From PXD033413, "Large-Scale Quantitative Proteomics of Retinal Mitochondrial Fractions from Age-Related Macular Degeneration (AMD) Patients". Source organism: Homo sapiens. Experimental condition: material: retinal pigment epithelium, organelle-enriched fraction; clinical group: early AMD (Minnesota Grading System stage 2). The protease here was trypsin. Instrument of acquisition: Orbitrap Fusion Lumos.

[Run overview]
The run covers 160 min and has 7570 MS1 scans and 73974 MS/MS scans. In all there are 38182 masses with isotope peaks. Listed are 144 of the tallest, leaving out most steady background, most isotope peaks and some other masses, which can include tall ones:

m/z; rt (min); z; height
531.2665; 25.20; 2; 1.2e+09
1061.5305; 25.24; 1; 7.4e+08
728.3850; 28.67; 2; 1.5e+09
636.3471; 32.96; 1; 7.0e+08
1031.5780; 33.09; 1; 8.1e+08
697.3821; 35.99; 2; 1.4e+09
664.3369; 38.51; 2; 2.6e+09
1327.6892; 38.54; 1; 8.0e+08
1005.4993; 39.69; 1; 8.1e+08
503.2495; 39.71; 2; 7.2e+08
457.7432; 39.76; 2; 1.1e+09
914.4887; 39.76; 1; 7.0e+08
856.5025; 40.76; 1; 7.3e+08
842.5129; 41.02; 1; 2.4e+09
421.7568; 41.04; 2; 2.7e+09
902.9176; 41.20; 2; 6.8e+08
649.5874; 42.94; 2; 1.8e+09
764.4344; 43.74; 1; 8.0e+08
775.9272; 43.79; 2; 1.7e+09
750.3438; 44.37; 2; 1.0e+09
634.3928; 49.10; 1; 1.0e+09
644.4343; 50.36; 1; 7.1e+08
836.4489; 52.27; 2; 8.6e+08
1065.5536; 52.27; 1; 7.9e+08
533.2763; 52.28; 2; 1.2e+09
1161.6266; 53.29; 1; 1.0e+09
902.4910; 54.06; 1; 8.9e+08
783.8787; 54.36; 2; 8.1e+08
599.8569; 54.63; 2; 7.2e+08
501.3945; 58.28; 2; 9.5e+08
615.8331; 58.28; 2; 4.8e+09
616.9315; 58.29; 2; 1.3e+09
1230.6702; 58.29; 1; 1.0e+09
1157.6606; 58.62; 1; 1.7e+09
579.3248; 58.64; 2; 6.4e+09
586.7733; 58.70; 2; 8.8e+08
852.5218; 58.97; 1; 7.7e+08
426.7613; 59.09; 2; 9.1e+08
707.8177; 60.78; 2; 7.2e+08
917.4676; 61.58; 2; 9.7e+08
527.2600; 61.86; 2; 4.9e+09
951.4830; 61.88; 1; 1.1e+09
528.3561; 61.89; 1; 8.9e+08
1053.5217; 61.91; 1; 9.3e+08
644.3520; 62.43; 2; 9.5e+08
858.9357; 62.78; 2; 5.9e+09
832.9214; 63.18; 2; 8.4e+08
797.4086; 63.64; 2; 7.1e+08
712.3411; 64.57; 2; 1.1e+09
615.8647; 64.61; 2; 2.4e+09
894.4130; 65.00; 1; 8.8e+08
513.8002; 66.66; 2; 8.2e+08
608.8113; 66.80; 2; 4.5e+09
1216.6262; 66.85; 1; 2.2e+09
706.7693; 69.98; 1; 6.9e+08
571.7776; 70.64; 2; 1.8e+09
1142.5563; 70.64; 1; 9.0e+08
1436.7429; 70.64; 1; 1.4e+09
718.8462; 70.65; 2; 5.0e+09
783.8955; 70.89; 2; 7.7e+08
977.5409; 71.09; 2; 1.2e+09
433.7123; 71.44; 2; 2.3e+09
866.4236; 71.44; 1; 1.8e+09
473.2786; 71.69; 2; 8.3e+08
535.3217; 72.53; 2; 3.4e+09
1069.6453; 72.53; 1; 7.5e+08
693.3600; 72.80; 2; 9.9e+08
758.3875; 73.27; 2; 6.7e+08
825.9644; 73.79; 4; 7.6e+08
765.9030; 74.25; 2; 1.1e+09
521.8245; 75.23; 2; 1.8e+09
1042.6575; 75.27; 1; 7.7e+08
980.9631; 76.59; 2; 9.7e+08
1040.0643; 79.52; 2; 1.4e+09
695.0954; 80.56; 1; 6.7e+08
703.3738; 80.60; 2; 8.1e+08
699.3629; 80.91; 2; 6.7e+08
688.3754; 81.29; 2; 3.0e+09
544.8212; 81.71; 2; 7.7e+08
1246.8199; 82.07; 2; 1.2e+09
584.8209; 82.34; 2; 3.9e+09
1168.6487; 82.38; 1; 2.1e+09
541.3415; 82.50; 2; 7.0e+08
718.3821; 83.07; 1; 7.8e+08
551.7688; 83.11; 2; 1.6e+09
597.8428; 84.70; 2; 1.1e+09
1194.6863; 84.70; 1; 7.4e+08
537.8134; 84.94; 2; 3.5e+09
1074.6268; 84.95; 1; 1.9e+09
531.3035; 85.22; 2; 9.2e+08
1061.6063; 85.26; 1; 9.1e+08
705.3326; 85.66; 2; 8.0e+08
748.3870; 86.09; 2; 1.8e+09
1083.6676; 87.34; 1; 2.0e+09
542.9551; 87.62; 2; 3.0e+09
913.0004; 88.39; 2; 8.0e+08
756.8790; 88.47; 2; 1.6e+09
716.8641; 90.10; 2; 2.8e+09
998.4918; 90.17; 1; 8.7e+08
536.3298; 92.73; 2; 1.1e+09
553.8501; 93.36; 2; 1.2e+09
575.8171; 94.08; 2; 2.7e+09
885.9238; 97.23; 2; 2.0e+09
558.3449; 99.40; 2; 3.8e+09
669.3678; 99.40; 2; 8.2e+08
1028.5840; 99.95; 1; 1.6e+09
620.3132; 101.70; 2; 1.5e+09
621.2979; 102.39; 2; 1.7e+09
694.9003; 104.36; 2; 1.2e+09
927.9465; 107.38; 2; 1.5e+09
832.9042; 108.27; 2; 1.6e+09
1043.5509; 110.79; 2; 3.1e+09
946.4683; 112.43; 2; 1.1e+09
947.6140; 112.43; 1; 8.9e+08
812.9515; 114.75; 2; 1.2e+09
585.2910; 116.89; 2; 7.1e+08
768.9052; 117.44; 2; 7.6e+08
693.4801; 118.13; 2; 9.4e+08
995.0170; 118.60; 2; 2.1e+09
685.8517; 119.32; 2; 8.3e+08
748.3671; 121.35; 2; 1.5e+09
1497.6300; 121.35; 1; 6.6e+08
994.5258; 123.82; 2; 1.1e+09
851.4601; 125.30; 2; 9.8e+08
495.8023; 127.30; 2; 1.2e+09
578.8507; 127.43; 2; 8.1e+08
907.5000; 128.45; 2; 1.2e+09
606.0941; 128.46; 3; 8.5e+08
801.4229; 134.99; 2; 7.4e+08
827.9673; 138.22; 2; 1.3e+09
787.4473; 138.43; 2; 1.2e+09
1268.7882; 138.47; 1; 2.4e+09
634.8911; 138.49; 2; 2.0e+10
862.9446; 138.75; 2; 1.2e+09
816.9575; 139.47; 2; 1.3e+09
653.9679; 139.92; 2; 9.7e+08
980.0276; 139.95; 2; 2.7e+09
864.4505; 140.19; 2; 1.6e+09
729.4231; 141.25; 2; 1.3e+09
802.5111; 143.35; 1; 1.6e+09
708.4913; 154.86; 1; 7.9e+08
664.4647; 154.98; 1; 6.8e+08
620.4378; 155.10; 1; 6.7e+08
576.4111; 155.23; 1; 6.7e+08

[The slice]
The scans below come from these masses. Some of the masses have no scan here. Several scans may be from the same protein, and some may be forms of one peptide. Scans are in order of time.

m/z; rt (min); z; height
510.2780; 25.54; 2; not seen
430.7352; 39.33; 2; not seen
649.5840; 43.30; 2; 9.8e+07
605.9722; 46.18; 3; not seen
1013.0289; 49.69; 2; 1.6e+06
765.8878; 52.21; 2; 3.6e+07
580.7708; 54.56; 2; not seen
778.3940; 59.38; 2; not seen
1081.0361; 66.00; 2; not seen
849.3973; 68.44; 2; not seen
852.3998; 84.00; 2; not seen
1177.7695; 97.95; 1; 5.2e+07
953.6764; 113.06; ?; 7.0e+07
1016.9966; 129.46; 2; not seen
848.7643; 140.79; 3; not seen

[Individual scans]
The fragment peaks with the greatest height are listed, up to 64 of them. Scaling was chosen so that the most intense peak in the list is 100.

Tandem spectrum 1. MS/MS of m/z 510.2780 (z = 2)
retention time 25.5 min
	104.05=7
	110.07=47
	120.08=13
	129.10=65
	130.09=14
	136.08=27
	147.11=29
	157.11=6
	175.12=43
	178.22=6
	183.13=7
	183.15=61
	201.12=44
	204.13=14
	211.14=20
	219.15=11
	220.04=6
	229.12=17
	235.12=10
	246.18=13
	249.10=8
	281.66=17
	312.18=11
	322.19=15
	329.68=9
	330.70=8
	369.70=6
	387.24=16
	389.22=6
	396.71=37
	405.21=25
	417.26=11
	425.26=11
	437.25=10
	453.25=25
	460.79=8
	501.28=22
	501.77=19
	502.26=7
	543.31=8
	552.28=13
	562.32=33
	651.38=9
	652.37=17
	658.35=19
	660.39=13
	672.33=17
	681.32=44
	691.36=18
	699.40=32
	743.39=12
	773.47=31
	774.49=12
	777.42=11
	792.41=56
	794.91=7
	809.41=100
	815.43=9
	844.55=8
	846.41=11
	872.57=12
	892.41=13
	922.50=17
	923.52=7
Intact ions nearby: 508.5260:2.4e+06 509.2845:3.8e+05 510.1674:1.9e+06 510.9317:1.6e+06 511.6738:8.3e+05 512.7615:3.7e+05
Likeliest peptide: PIKEDVYR
P(correct): 99%
Protein: Palmitoyl-protein thioesterase 1 (PPT1, P50897)
Interpreted peaks: 175.12: y1 +R | 437.25: y3 +VY | 552.28: y4 +D | 681.32: y5 +E | 809.41: y6 +K | 405.21: y6^2 | 922.50: y7 +I | 211.14: b2 +PI | 157.11: y1-H2O | 183.15: a2 | 501.28: p-H2O^2 | 501.77: p-NH3^2 | 136.08: imm(Y)

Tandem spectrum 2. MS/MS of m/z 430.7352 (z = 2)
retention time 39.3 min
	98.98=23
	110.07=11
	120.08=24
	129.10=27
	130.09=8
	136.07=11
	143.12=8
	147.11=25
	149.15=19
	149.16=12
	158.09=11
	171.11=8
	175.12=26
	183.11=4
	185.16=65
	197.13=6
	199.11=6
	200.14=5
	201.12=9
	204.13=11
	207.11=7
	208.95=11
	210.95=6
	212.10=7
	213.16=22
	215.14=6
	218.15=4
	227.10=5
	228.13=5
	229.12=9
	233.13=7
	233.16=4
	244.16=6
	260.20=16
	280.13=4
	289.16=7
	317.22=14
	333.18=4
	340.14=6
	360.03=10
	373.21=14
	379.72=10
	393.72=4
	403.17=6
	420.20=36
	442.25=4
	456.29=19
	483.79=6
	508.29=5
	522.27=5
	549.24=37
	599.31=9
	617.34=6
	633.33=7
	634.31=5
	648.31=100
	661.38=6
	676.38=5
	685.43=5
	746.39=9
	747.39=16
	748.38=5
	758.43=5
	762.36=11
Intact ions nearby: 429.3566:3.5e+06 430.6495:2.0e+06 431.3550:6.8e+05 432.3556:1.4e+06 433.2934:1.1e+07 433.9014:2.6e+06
Likeliest peptide: LVVEMGGR
P(correct): 99%
Protein: Large ribosomal subunit protein uL16m (MRPL16, Q9NX20)
Interpreted peaks: 175.12: y1 +R | 289.16: y3 +GG | 420.20: y4 +M | 549.24: y5 +E | 648.31: y6 +V | 213.16: b2 +LV | 158.09: y1-NH3 | 403.17: y4-NH3 | 185.16: a2

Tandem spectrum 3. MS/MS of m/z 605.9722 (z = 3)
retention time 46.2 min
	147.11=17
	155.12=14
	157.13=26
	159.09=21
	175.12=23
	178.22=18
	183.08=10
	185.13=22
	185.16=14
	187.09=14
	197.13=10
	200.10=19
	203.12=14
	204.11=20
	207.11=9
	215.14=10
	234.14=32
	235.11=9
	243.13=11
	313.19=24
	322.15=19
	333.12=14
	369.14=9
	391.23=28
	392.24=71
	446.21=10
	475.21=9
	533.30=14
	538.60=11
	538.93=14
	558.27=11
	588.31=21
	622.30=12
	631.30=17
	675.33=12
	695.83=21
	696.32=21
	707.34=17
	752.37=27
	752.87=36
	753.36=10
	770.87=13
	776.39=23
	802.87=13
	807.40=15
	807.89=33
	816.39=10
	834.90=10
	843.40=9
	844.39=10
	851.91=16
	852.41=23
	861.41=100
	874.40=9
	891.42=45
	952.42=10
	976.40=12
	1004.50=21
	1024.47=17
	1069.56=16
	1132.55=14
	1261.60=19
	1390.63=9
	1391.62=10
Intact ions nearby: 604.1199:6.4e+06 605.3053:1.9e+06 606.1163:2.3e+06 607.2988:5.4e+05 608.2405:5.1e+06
Likeliest peptide: IAQLEEQLDNETKER
P(correct): 99%
Protein: Myosin-9 (MYH9, P35579)
Interpreted peaks: 175.12: y1 +R | 533.30: y4 +TKE | 776.39: y6 +NE | 891.42: y7 +D | 446.21: y7^2 | 1004.50: y8 +L | 1132.55: y9 +Q | 1261.60: y10 +E | 631.30: y10^2 | 1390.63: y11 +E | 695.83: y11^2 | 752.37: y12^2 +L | 816.39: y13^2 +Q | 851.91: y14^2 +A | 185.13: b2 +IA | 313.19: b3 +Q | 874.40: y7-NH3 | 558.27: y9-NH3^2 | 622.30: y10-H2O^2 | 807.40: y13-H2O^2 | 807.89: y13-NH3^2 | 843.40: y14-NH3^2 | 157.13: a2 | 696.32: y11^2 isotope | 752.87: y12^2 isotope | 852.41: y14^2 isotope

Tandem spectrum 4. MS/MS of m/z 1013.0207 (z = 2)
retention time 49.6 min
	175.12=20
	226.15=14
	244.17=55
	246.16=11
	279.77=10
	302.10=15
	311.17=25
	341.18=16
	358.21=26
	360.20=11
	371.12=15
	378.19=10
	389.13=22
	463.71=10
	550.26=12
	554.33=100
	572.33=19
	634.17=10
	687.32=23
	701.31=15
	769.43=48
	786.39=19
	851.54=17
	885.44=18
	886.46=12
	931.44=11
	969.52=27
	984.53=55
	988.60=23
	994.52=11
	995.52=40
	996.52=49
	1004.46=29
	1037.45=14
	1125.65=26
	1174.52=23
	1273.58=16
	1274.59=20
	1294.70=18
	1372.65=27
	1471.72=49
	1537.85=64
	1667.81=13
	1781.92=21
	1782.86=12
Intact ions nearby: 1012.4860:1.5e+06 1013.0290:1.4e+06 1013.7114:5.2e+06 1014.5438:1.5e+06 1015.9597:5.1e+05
Likeliest peptide: GEDSVPDTVHHVVVPVNPK
P(correct): 99%
Protein: ATP-dependent RNA helicase DDX1 (DDX1, Q92499)
Interpreted peaks: 244.17: y2 +PK | 358.21: y3 +N | 554.33: y5 +PV | 851.54: y8 +VVV | 988.60: y9 +H | 1125.65: y10 +H | 1537.85: y14 | 769.43: y14^2 | 984.53: y18^2 | 302.10: b3 +GED | 389.13: b4 +S | 1037.45: b10 | 1174.52: b11 +H | 1273.58: b12 +V | 1372.65: b13 +V | 1471.72: b14 +V | 1667.81: b16 +PV | 1781.92: b17 +N | 226.15: y2-H2O | 341.18: y3-NH3 | 371.12: b4-H2O | 931.44: b18-NH3^2 | 311.17: PVN internal | 550.26: PDTVH internal | 687.32: PDTVHH internal | 1274.59: b12 isotope

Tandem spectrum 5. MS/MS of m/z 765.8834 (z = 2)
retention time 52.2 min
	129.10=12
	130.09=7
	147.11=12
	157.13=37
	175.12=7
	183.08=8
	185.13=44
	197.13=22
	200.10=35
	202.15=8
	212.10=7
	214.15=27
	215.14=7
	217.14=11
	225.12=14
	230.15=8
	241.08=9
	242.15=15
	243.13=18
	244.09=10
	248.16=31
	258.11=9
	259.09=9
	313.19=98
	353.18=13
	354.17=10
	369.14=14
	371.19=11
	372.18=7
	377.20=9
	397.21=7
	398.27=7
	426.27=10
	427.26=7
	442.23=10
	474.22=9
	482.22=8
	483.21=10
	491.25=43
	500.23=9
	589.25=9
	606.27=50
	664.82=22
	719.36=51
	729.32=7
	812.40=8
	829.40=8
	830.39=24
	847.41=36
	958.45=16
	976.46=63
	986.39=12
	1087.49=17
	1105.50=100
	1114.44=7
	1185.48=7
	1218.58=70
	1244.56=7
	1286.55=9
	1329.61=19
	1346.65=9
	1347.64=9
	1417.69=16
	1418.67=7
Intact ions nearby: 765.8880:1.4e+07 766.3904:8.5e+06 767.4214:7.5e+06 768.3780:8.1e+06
Relative to scan 3, the neutral mass is about 285.14 Da lighter. The peaks in common include that scan's b2 and b3. Shifted by that mass: scan 3's y4 to 248.16 (y2 here), y6 to 491.25 (y4 here), y7 to 606.27 (y5 here), y8 to 719.36 (y6 here), y9 to 847.41 (y7 here).
Likeliest peptide: IAQLEEQLDNETK
P(correct): 99%
Protein: Myosin-9 (MYH9, P35579)
Interpreted peaks: 147.11: y1 +K | 248.16: y2 +T | 377.20: y3 +E | 491.25: y4 +N | 606.27: y5 +D | 719.36: y6 +L | 847.41: y7 +Q | 976.46: y8 +E | 1105.50: y9 +E | 1218.58: y10 +L | 1346.65: y11 +Q | 185.13: b2 +IA | 313.19: b3 +Q | 426.27: b4 +L | 129.10: y1-H2O | 130.09: y1-NH3 | 230.15: y2-H2O | 474.22: y4-NH3 | 589.25: y5-NH3 | 829.40: y7-H2O | 830.39: y7-NH3 | 958.45: y8-H2O | 1087.49: y9-H2O | 1329.61: y11-NH3 | 664.82: y11-H2O^2 | 157.13: a2 | 398.27: a4 | 200.10: AQ internal | 214.15: QL-CO internal | 215.14: LE-CO internal | 225.12: LE-H2O internal | 241.08: EE-H2O internal | 242.15: QL internal | 243.13: LE internal | 244.09: NE internal | 258.11: EQ internal | 259.09: EE internal | 353.18: QLE-H2O internal | 371.19: QLE internal | 442.23: AQLE internal | 500.23: QLEE internal | 1347.64: y11 isotope

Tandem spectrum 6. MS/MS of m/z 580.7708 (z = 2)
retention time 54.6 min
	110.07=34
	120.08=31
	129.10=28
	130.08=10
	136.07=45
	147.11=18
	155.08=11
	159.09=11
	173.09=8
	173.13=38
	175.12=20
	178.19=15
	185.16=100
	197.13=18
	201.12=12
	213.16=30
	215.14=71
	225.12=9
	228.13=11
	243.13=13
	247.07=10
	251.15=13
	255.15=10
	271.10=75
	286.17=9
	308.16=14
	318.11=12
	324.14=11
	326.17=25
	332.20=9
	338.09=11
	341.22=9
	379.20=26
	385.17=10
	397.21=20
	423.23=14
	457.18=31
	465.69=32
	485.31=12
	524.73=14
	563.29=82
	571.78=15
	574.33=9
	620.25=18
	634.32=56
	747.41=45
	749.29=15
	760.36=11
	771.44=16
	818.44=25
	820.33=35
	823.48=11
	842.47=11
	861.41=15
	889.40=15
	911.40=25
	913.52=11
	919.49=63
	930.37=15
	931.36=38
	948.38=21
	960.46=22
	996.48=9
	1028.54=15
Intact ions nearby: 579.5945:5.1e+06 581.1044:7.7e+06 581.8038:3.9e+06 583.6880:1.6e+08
Likeliest peptide: LVQAEYWHD
P(correct): 99%
Protein: Palmitoyl-protein thioesterase 1 (PPT1, P50897)
Interpreted peaks: 271.10: y2 +HD | 457.18: y3 +W | 620.25: y4 +Y | 749.29: y5 +E | 820.33: y6 +A | 948.38: y7 +Q | 213.16: b2 +LV | 341.22: b3 +Q | 930.37: y7-H2O | 931.36: y7-NH3 | 465.69: y7-H2O^2 | 185.16: a2 | 110.07: imm(H) | 136.07: imm(Y) | 159.09: imm(W)

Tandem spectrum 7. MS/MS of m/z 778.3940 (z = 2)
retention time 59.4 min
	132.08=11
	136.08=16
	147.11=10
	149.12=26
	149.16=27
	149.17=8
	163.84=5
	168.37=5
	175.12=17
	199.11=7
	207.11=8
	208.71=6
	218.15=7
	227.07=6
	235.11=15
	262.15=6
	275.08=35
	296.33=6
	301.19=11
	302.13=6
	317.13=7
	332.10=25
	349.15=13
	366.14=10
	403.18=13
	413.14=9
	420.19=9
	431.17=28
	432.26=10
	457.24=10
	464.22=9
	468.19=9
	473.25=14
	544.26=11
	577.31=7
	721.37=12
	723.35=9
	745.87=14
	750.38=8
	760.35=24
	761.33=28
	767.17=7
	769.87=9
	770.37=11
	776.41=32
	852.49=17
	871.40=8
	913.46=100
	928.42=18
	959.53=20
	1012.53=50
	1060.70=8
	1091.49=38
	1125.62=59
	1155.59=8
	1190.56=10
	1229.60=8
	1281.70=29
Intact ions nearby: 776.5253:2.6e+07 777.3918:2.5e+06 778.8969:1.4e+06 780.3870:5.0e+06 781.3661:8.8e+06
Likeliest peptide: NC[Carbamidomethyl]GVLVHC[Carbamidomethyl]LAGISR
P(correct): 99%
Protein: Dual specificity protein phosphatase 6 (DUSP6, Q16828)
Interpreted peaks: 175.12: y1 +R | 262.15: y2 +S | 432.26: y4 +GI | 776.41: y7 +C[Carbamidomethyl]LA | 913.46: y8 +H | 457.24: y8^2 | 1012.53: y9 +V | 1125.62: y10 +L | 1281.70: y12 +GV | 721.37: y13^2 +C[Carbamidomethyl] | 275.08: b2 +NC[Carbamidomethyl] | 332.10: b3 +G | 431.17: b4 +V | 544.26: b5 +L | 403.18: a4 | 769.87: p-NH3^2 | 317.13: C[Carbamidomethyl]GV internal

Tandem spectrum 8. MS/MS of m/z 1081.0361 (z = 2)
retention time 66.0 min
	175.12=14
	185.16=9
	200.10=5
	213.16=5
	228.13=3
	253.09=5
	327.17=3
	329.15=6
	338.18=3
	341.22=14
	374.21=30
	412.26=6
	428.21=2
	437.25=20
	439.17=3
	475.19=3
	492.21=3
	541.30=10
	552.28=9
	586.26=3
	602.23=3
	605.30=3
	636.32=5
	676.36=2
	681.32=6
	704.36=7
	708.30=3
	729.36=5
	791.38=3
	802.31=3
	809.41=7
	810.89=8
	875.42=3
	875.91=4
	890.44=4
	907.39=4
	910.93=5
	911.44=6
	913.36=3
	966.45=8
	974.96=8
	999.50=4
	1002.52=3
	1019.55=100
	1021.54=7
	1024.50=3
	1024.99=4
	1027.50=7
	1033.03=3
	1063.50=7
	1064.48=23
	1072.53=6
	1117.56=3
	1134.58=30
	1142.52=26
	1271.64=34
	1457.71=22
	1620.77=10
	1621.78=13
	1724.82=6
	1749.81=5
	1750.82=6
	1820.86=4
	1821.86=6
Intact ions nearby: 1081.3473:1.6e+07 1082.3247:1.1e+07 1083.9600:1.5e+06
Against scan 6, this peptide measures about 1000.53 Da heavier. Recurring here: that scan's b2 and b3. Moved by the same mass: scan 6's y2 to 1271.64 (y10 here), y3 to 1457.71 (y11 here), y4 to 1620.77 (y12 here), y5 to 1749.81 (y13 here), y6 to 1820.86 (y14 here).
Likeliest peptide: LVQAEYWHDPIKEDVYR
P(correct): 99%
Protein: Palmitoyl-protein thioesterase 1 (PPT1, P50897)
Interpreted peaks: 175.12: y1 +R | 338.18: y2 +Y | 437.25: y3 +V | 552.28: y4 +D | 681.32: y5 +E | 809.41: y6 +K | 1019.55: y8 +PI | 1134.58: y9 +D | 1271.64: y10 +H | 636.32: y10^2 | 1457.71: y11 +W | 729.36: y11^2 | 1620.77: y12 +Y | 810.89: y12^2 | 1749.81: y13 +E | 875.42: y13^2 | 1820.86: y14 +A | 910.93: y14^2 | 974.96: y15^2 +Q | 1024.50: y16^2 +V | 213.16: b2 +LV | 341.22: b3 +Q | 412.26: b4 +A | 541.30: b5 +E | 704.36: b6 +Y | 890.44: b7 +W | 1027.50: b8 +H | 1142.52: b9 +D | 1724.82: b14 | 1002.52: y8-NH3 | 966.45: y15-NH3^2 | 185.16: a2 | 999.50: a8 | 1072.53: p-NH3^2 | 200.10: QA internal | 228.13: VQ internal | 253.09: HD internal | 329.15: QAE internal | 428.21: VQAE internal | 439.17: WHD internal | 492.21: QAEY internal | 602.23: YWHD internal | 911.44: y14^2 isotope | 1024.99: y16^2 isotope | 1621.78: y12 isotope | 1750.82: y13 isotope | 1821.86: y14 isotope

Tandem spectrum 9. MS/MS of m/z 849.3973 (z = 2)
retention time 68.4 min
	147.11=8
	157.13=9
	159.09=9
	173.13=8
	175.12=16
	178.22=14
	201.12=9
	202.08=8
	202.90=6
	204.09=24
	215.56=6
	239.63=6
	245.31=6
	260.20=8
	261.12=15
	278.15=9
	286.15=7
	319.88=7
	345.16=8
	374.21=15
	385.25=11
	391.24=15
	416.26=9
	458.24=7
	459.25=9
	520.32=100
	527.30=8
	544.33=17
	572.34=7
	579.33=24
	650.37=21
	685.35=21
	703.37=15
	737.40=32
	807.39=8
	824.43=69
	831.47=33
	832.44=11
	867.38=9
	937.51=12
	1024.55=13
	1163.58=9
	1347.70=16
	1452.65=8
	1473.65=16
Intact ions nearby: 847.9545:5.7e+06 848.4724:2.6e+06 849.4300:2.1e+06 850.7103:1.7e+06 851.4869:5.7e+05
Likeliest peptide: none found

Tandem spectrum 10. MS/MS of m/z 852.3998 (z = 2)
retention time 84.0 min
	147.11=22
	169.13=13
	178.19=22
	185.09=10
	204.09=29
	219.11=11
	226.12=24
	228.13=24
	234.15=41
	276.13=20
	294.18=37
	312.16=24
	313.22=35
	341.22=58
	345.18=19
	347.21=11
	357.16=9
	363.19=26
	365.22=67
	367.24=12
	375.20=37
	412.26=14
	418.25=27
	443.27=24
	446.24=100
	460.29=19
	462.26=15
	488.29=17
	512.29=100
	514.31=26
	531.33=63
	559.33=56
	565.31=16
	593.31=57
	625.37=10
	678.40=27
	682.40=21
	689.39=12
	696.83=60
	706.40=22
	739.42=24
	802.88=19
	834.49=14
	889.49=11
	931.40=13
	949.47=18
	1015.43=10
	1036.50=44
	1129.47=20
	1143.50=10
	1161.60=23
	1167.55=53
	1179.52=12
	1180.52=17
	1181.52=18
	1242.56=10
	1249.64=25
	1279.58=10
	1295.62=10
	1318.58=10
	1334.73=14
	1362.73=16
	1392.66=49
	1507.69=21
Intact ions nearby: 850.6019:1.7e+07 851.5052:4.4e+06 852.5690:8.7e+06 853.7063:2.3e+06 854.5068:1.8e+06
Likeliest peptide: VPDPQMSMENLVESK
P(correct): 99%
Protein: Phosphatidylinositol 3-kinase catalytic subunit type 3 (PIK3C3, Q8NEB9)
Interpreted peaks: 147.11: y1 +K | 234.15: y2 +S | 363.19: y3 +E | 462.26: y4 +V | 689.39: y6 +NL | 949.47: y8 +ME | 1036.50: y9 +S | 1167.55: y10 +M | 1295.62: y11 +Q | 1392.66: y12 +P | 696.83: y12^2 | 1507.69: y13 +D | 802.88: y14^2 +P | 312.16: b3 +VPD | 1015.43: b9 | 1129.47: b10 +N | 1242.56: b11 +L | 345.18: y3-H2O | 169.13: a2 | 357.16: PQM internal

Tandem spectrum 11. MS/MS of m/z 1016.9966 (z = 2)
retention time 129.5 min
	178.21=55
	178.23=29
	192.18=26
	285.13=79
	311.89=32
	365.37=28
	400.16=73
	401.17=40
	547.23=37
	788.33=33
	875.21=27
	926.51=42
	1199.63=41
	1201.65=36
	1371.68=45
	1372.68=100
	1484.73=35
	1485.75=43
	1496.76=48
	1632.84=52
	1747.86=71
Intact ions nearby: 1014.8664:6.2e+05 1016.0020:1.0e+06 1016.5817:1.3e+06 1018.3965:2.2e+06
Likeliest peptide: EVGDWRKNIDALSGMEGR
P(correct): 50%
Other candidates: ERDAAPAERGKPATYTGDK (5%)
Different peptides fit this precursor.
Protein: Troponin I, cardiac muscle (TNNI3, P19429), if the peptide is right
Interpreted peaks (top candidate): 1632.84: y14 | 1747.86: y15 +D | 401.17: b4 | 1484.73: b13
Probable co-eluting peptide: FHDFLGDSWGILFSHPR [z=2] - 285.13: b2 | 400.16: b3 | 547.23: b4 | 1199.63: y10 | 1371.68: y12

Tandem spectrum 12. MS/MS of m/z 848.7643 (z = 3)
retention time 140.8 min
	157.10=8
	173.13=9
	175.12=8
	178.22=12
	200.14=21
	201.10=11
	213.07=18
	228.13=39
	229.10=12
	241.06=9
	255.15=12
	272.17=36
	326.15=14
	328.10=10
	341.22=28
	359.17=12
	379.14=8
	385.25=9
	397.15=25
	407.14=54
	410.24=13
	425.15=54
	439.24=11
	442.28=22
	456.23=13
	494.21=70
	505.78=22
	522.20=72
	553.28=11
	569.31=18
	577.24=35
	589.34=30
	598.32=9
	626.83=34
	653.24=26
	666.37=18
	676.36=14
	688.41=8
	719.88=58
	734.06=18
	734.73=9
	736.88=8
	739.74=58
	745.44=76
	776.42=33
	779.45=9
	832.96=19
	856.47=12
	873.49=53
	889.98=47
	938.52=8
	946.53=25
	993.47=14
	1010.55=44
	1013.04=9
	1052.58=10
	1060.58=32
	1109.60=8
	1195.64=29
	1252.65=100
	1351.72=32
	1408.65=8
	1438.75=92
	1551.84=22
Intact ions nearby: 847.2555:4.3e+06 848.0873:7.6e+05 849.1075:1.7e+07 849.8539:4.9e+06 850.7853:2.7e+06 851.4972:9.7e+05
Likeliest peptide: C[Pyro-carbamidomethyl]PSPPMINLISVGGQHQGVFGLPR
P(correct): 75%
Protein: Palmitoyl-protein thioesterase 1 (PPT1, P50897), if the peptide is right
Interpreted peaks: 175.12: y1 +R | 272.17: y2 +P | 385.25: y3 +L | 442.28: y4 +G | 589.34: y5 +F | 688.41: y6 +V | 745.44: y7 +G | 873.49: y8 +Q | 1010.55: y9 +H | 505.78: y9^2 | 1195.64: y11 +GQ | 598.32: y11^2 | 1252.65: y12 +G | 626.83: y12^2 | 1351.72: y13 +V | 676.36: y13^2 | 1438.75: y14 +S | 719.88: y14^2 | 1551.84: y15 +I | 776.42: y15^2 | 832.96: y16^2 +L | 889.98: y17^2 +N | 946.53: y18^2 +I | 1060.58: y20^2 +PM | 739.74: y21^3 +P | 241.06: b2 +C[Pyro-carbamidomethyl]P | 328.10: b3 +S | 425.15: b4 +P | 522.20: b5 +P | 653.24: b6 +M | 255.15: y2-NH3 | 856.47: y8-NH3 | 407.14: b4-H2O | 213.07: a2 | 397.15: a4 | 494.21: a5 | 157.10: VG internal | 200.14: IN-CO internal | 201.10: PM-CO internal | 228.13: IN internal | 229.10: PM internal | 326.15: PPM internal | 341.22: INL internal | 359.17: MIN internal | 439.24: PPMI internal | 456.23: PMIN internal | 553.28: PPMIN internal | 569.31: PMINL internal | 666.37: PPMINL internal

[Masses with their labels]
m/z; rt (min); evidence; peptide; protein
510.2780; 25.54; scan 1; PIKEDVYR; PPT1
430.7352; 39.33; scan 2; LVVEMGGR; MRPL16
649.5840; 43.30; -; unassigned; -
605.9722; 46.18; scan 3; IAQLEEQLDNETKER; MYH9
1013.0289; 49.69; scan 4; GEDSVPDTVHHVVVPVNPK; DDX1
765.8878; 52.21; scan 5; IAQLEEQLDNETK; MYH9
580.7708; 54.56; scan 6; LVQAEYWHD; PPT1
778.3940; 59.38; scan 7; NC[Carbamidomethyl]GVLVHC[Carbamidomethyl]LAGISR; DUSP6
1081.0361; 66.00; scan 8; LVQAEYWHDPIKEDVYR; PPT1
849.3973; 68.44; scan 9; unassigned; -
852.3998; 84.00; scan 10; VPDPQMSMENLVESK; PIK3C3
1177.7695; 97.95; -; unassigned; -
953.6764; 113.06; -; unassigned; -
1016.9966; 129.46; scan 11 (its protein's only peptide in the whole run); EVGDWRKNIDALSGMEGR (only a guess); TNNI3, if the peptide is right (rests on one peptide)
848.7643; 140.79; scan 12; C[Pyro-carbamidomethyl]PSPPMINLISVGGQHQGVFGLPR (uncertain); PPT1, if the peptide is right

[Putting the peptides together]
- Scans 1, 6 and 8: 3 peptides of Palmitoyl-protein thioesterase 1 (PPT1, P50897). These scans cover residues 180-196 of its 306 residues. Scan 12 may belong here too.
- Scans 3 and 5: 2 peptides of Myosin-9 (MYH9, P35579). These scans cover residues 1816-1830 of its 1960 residues.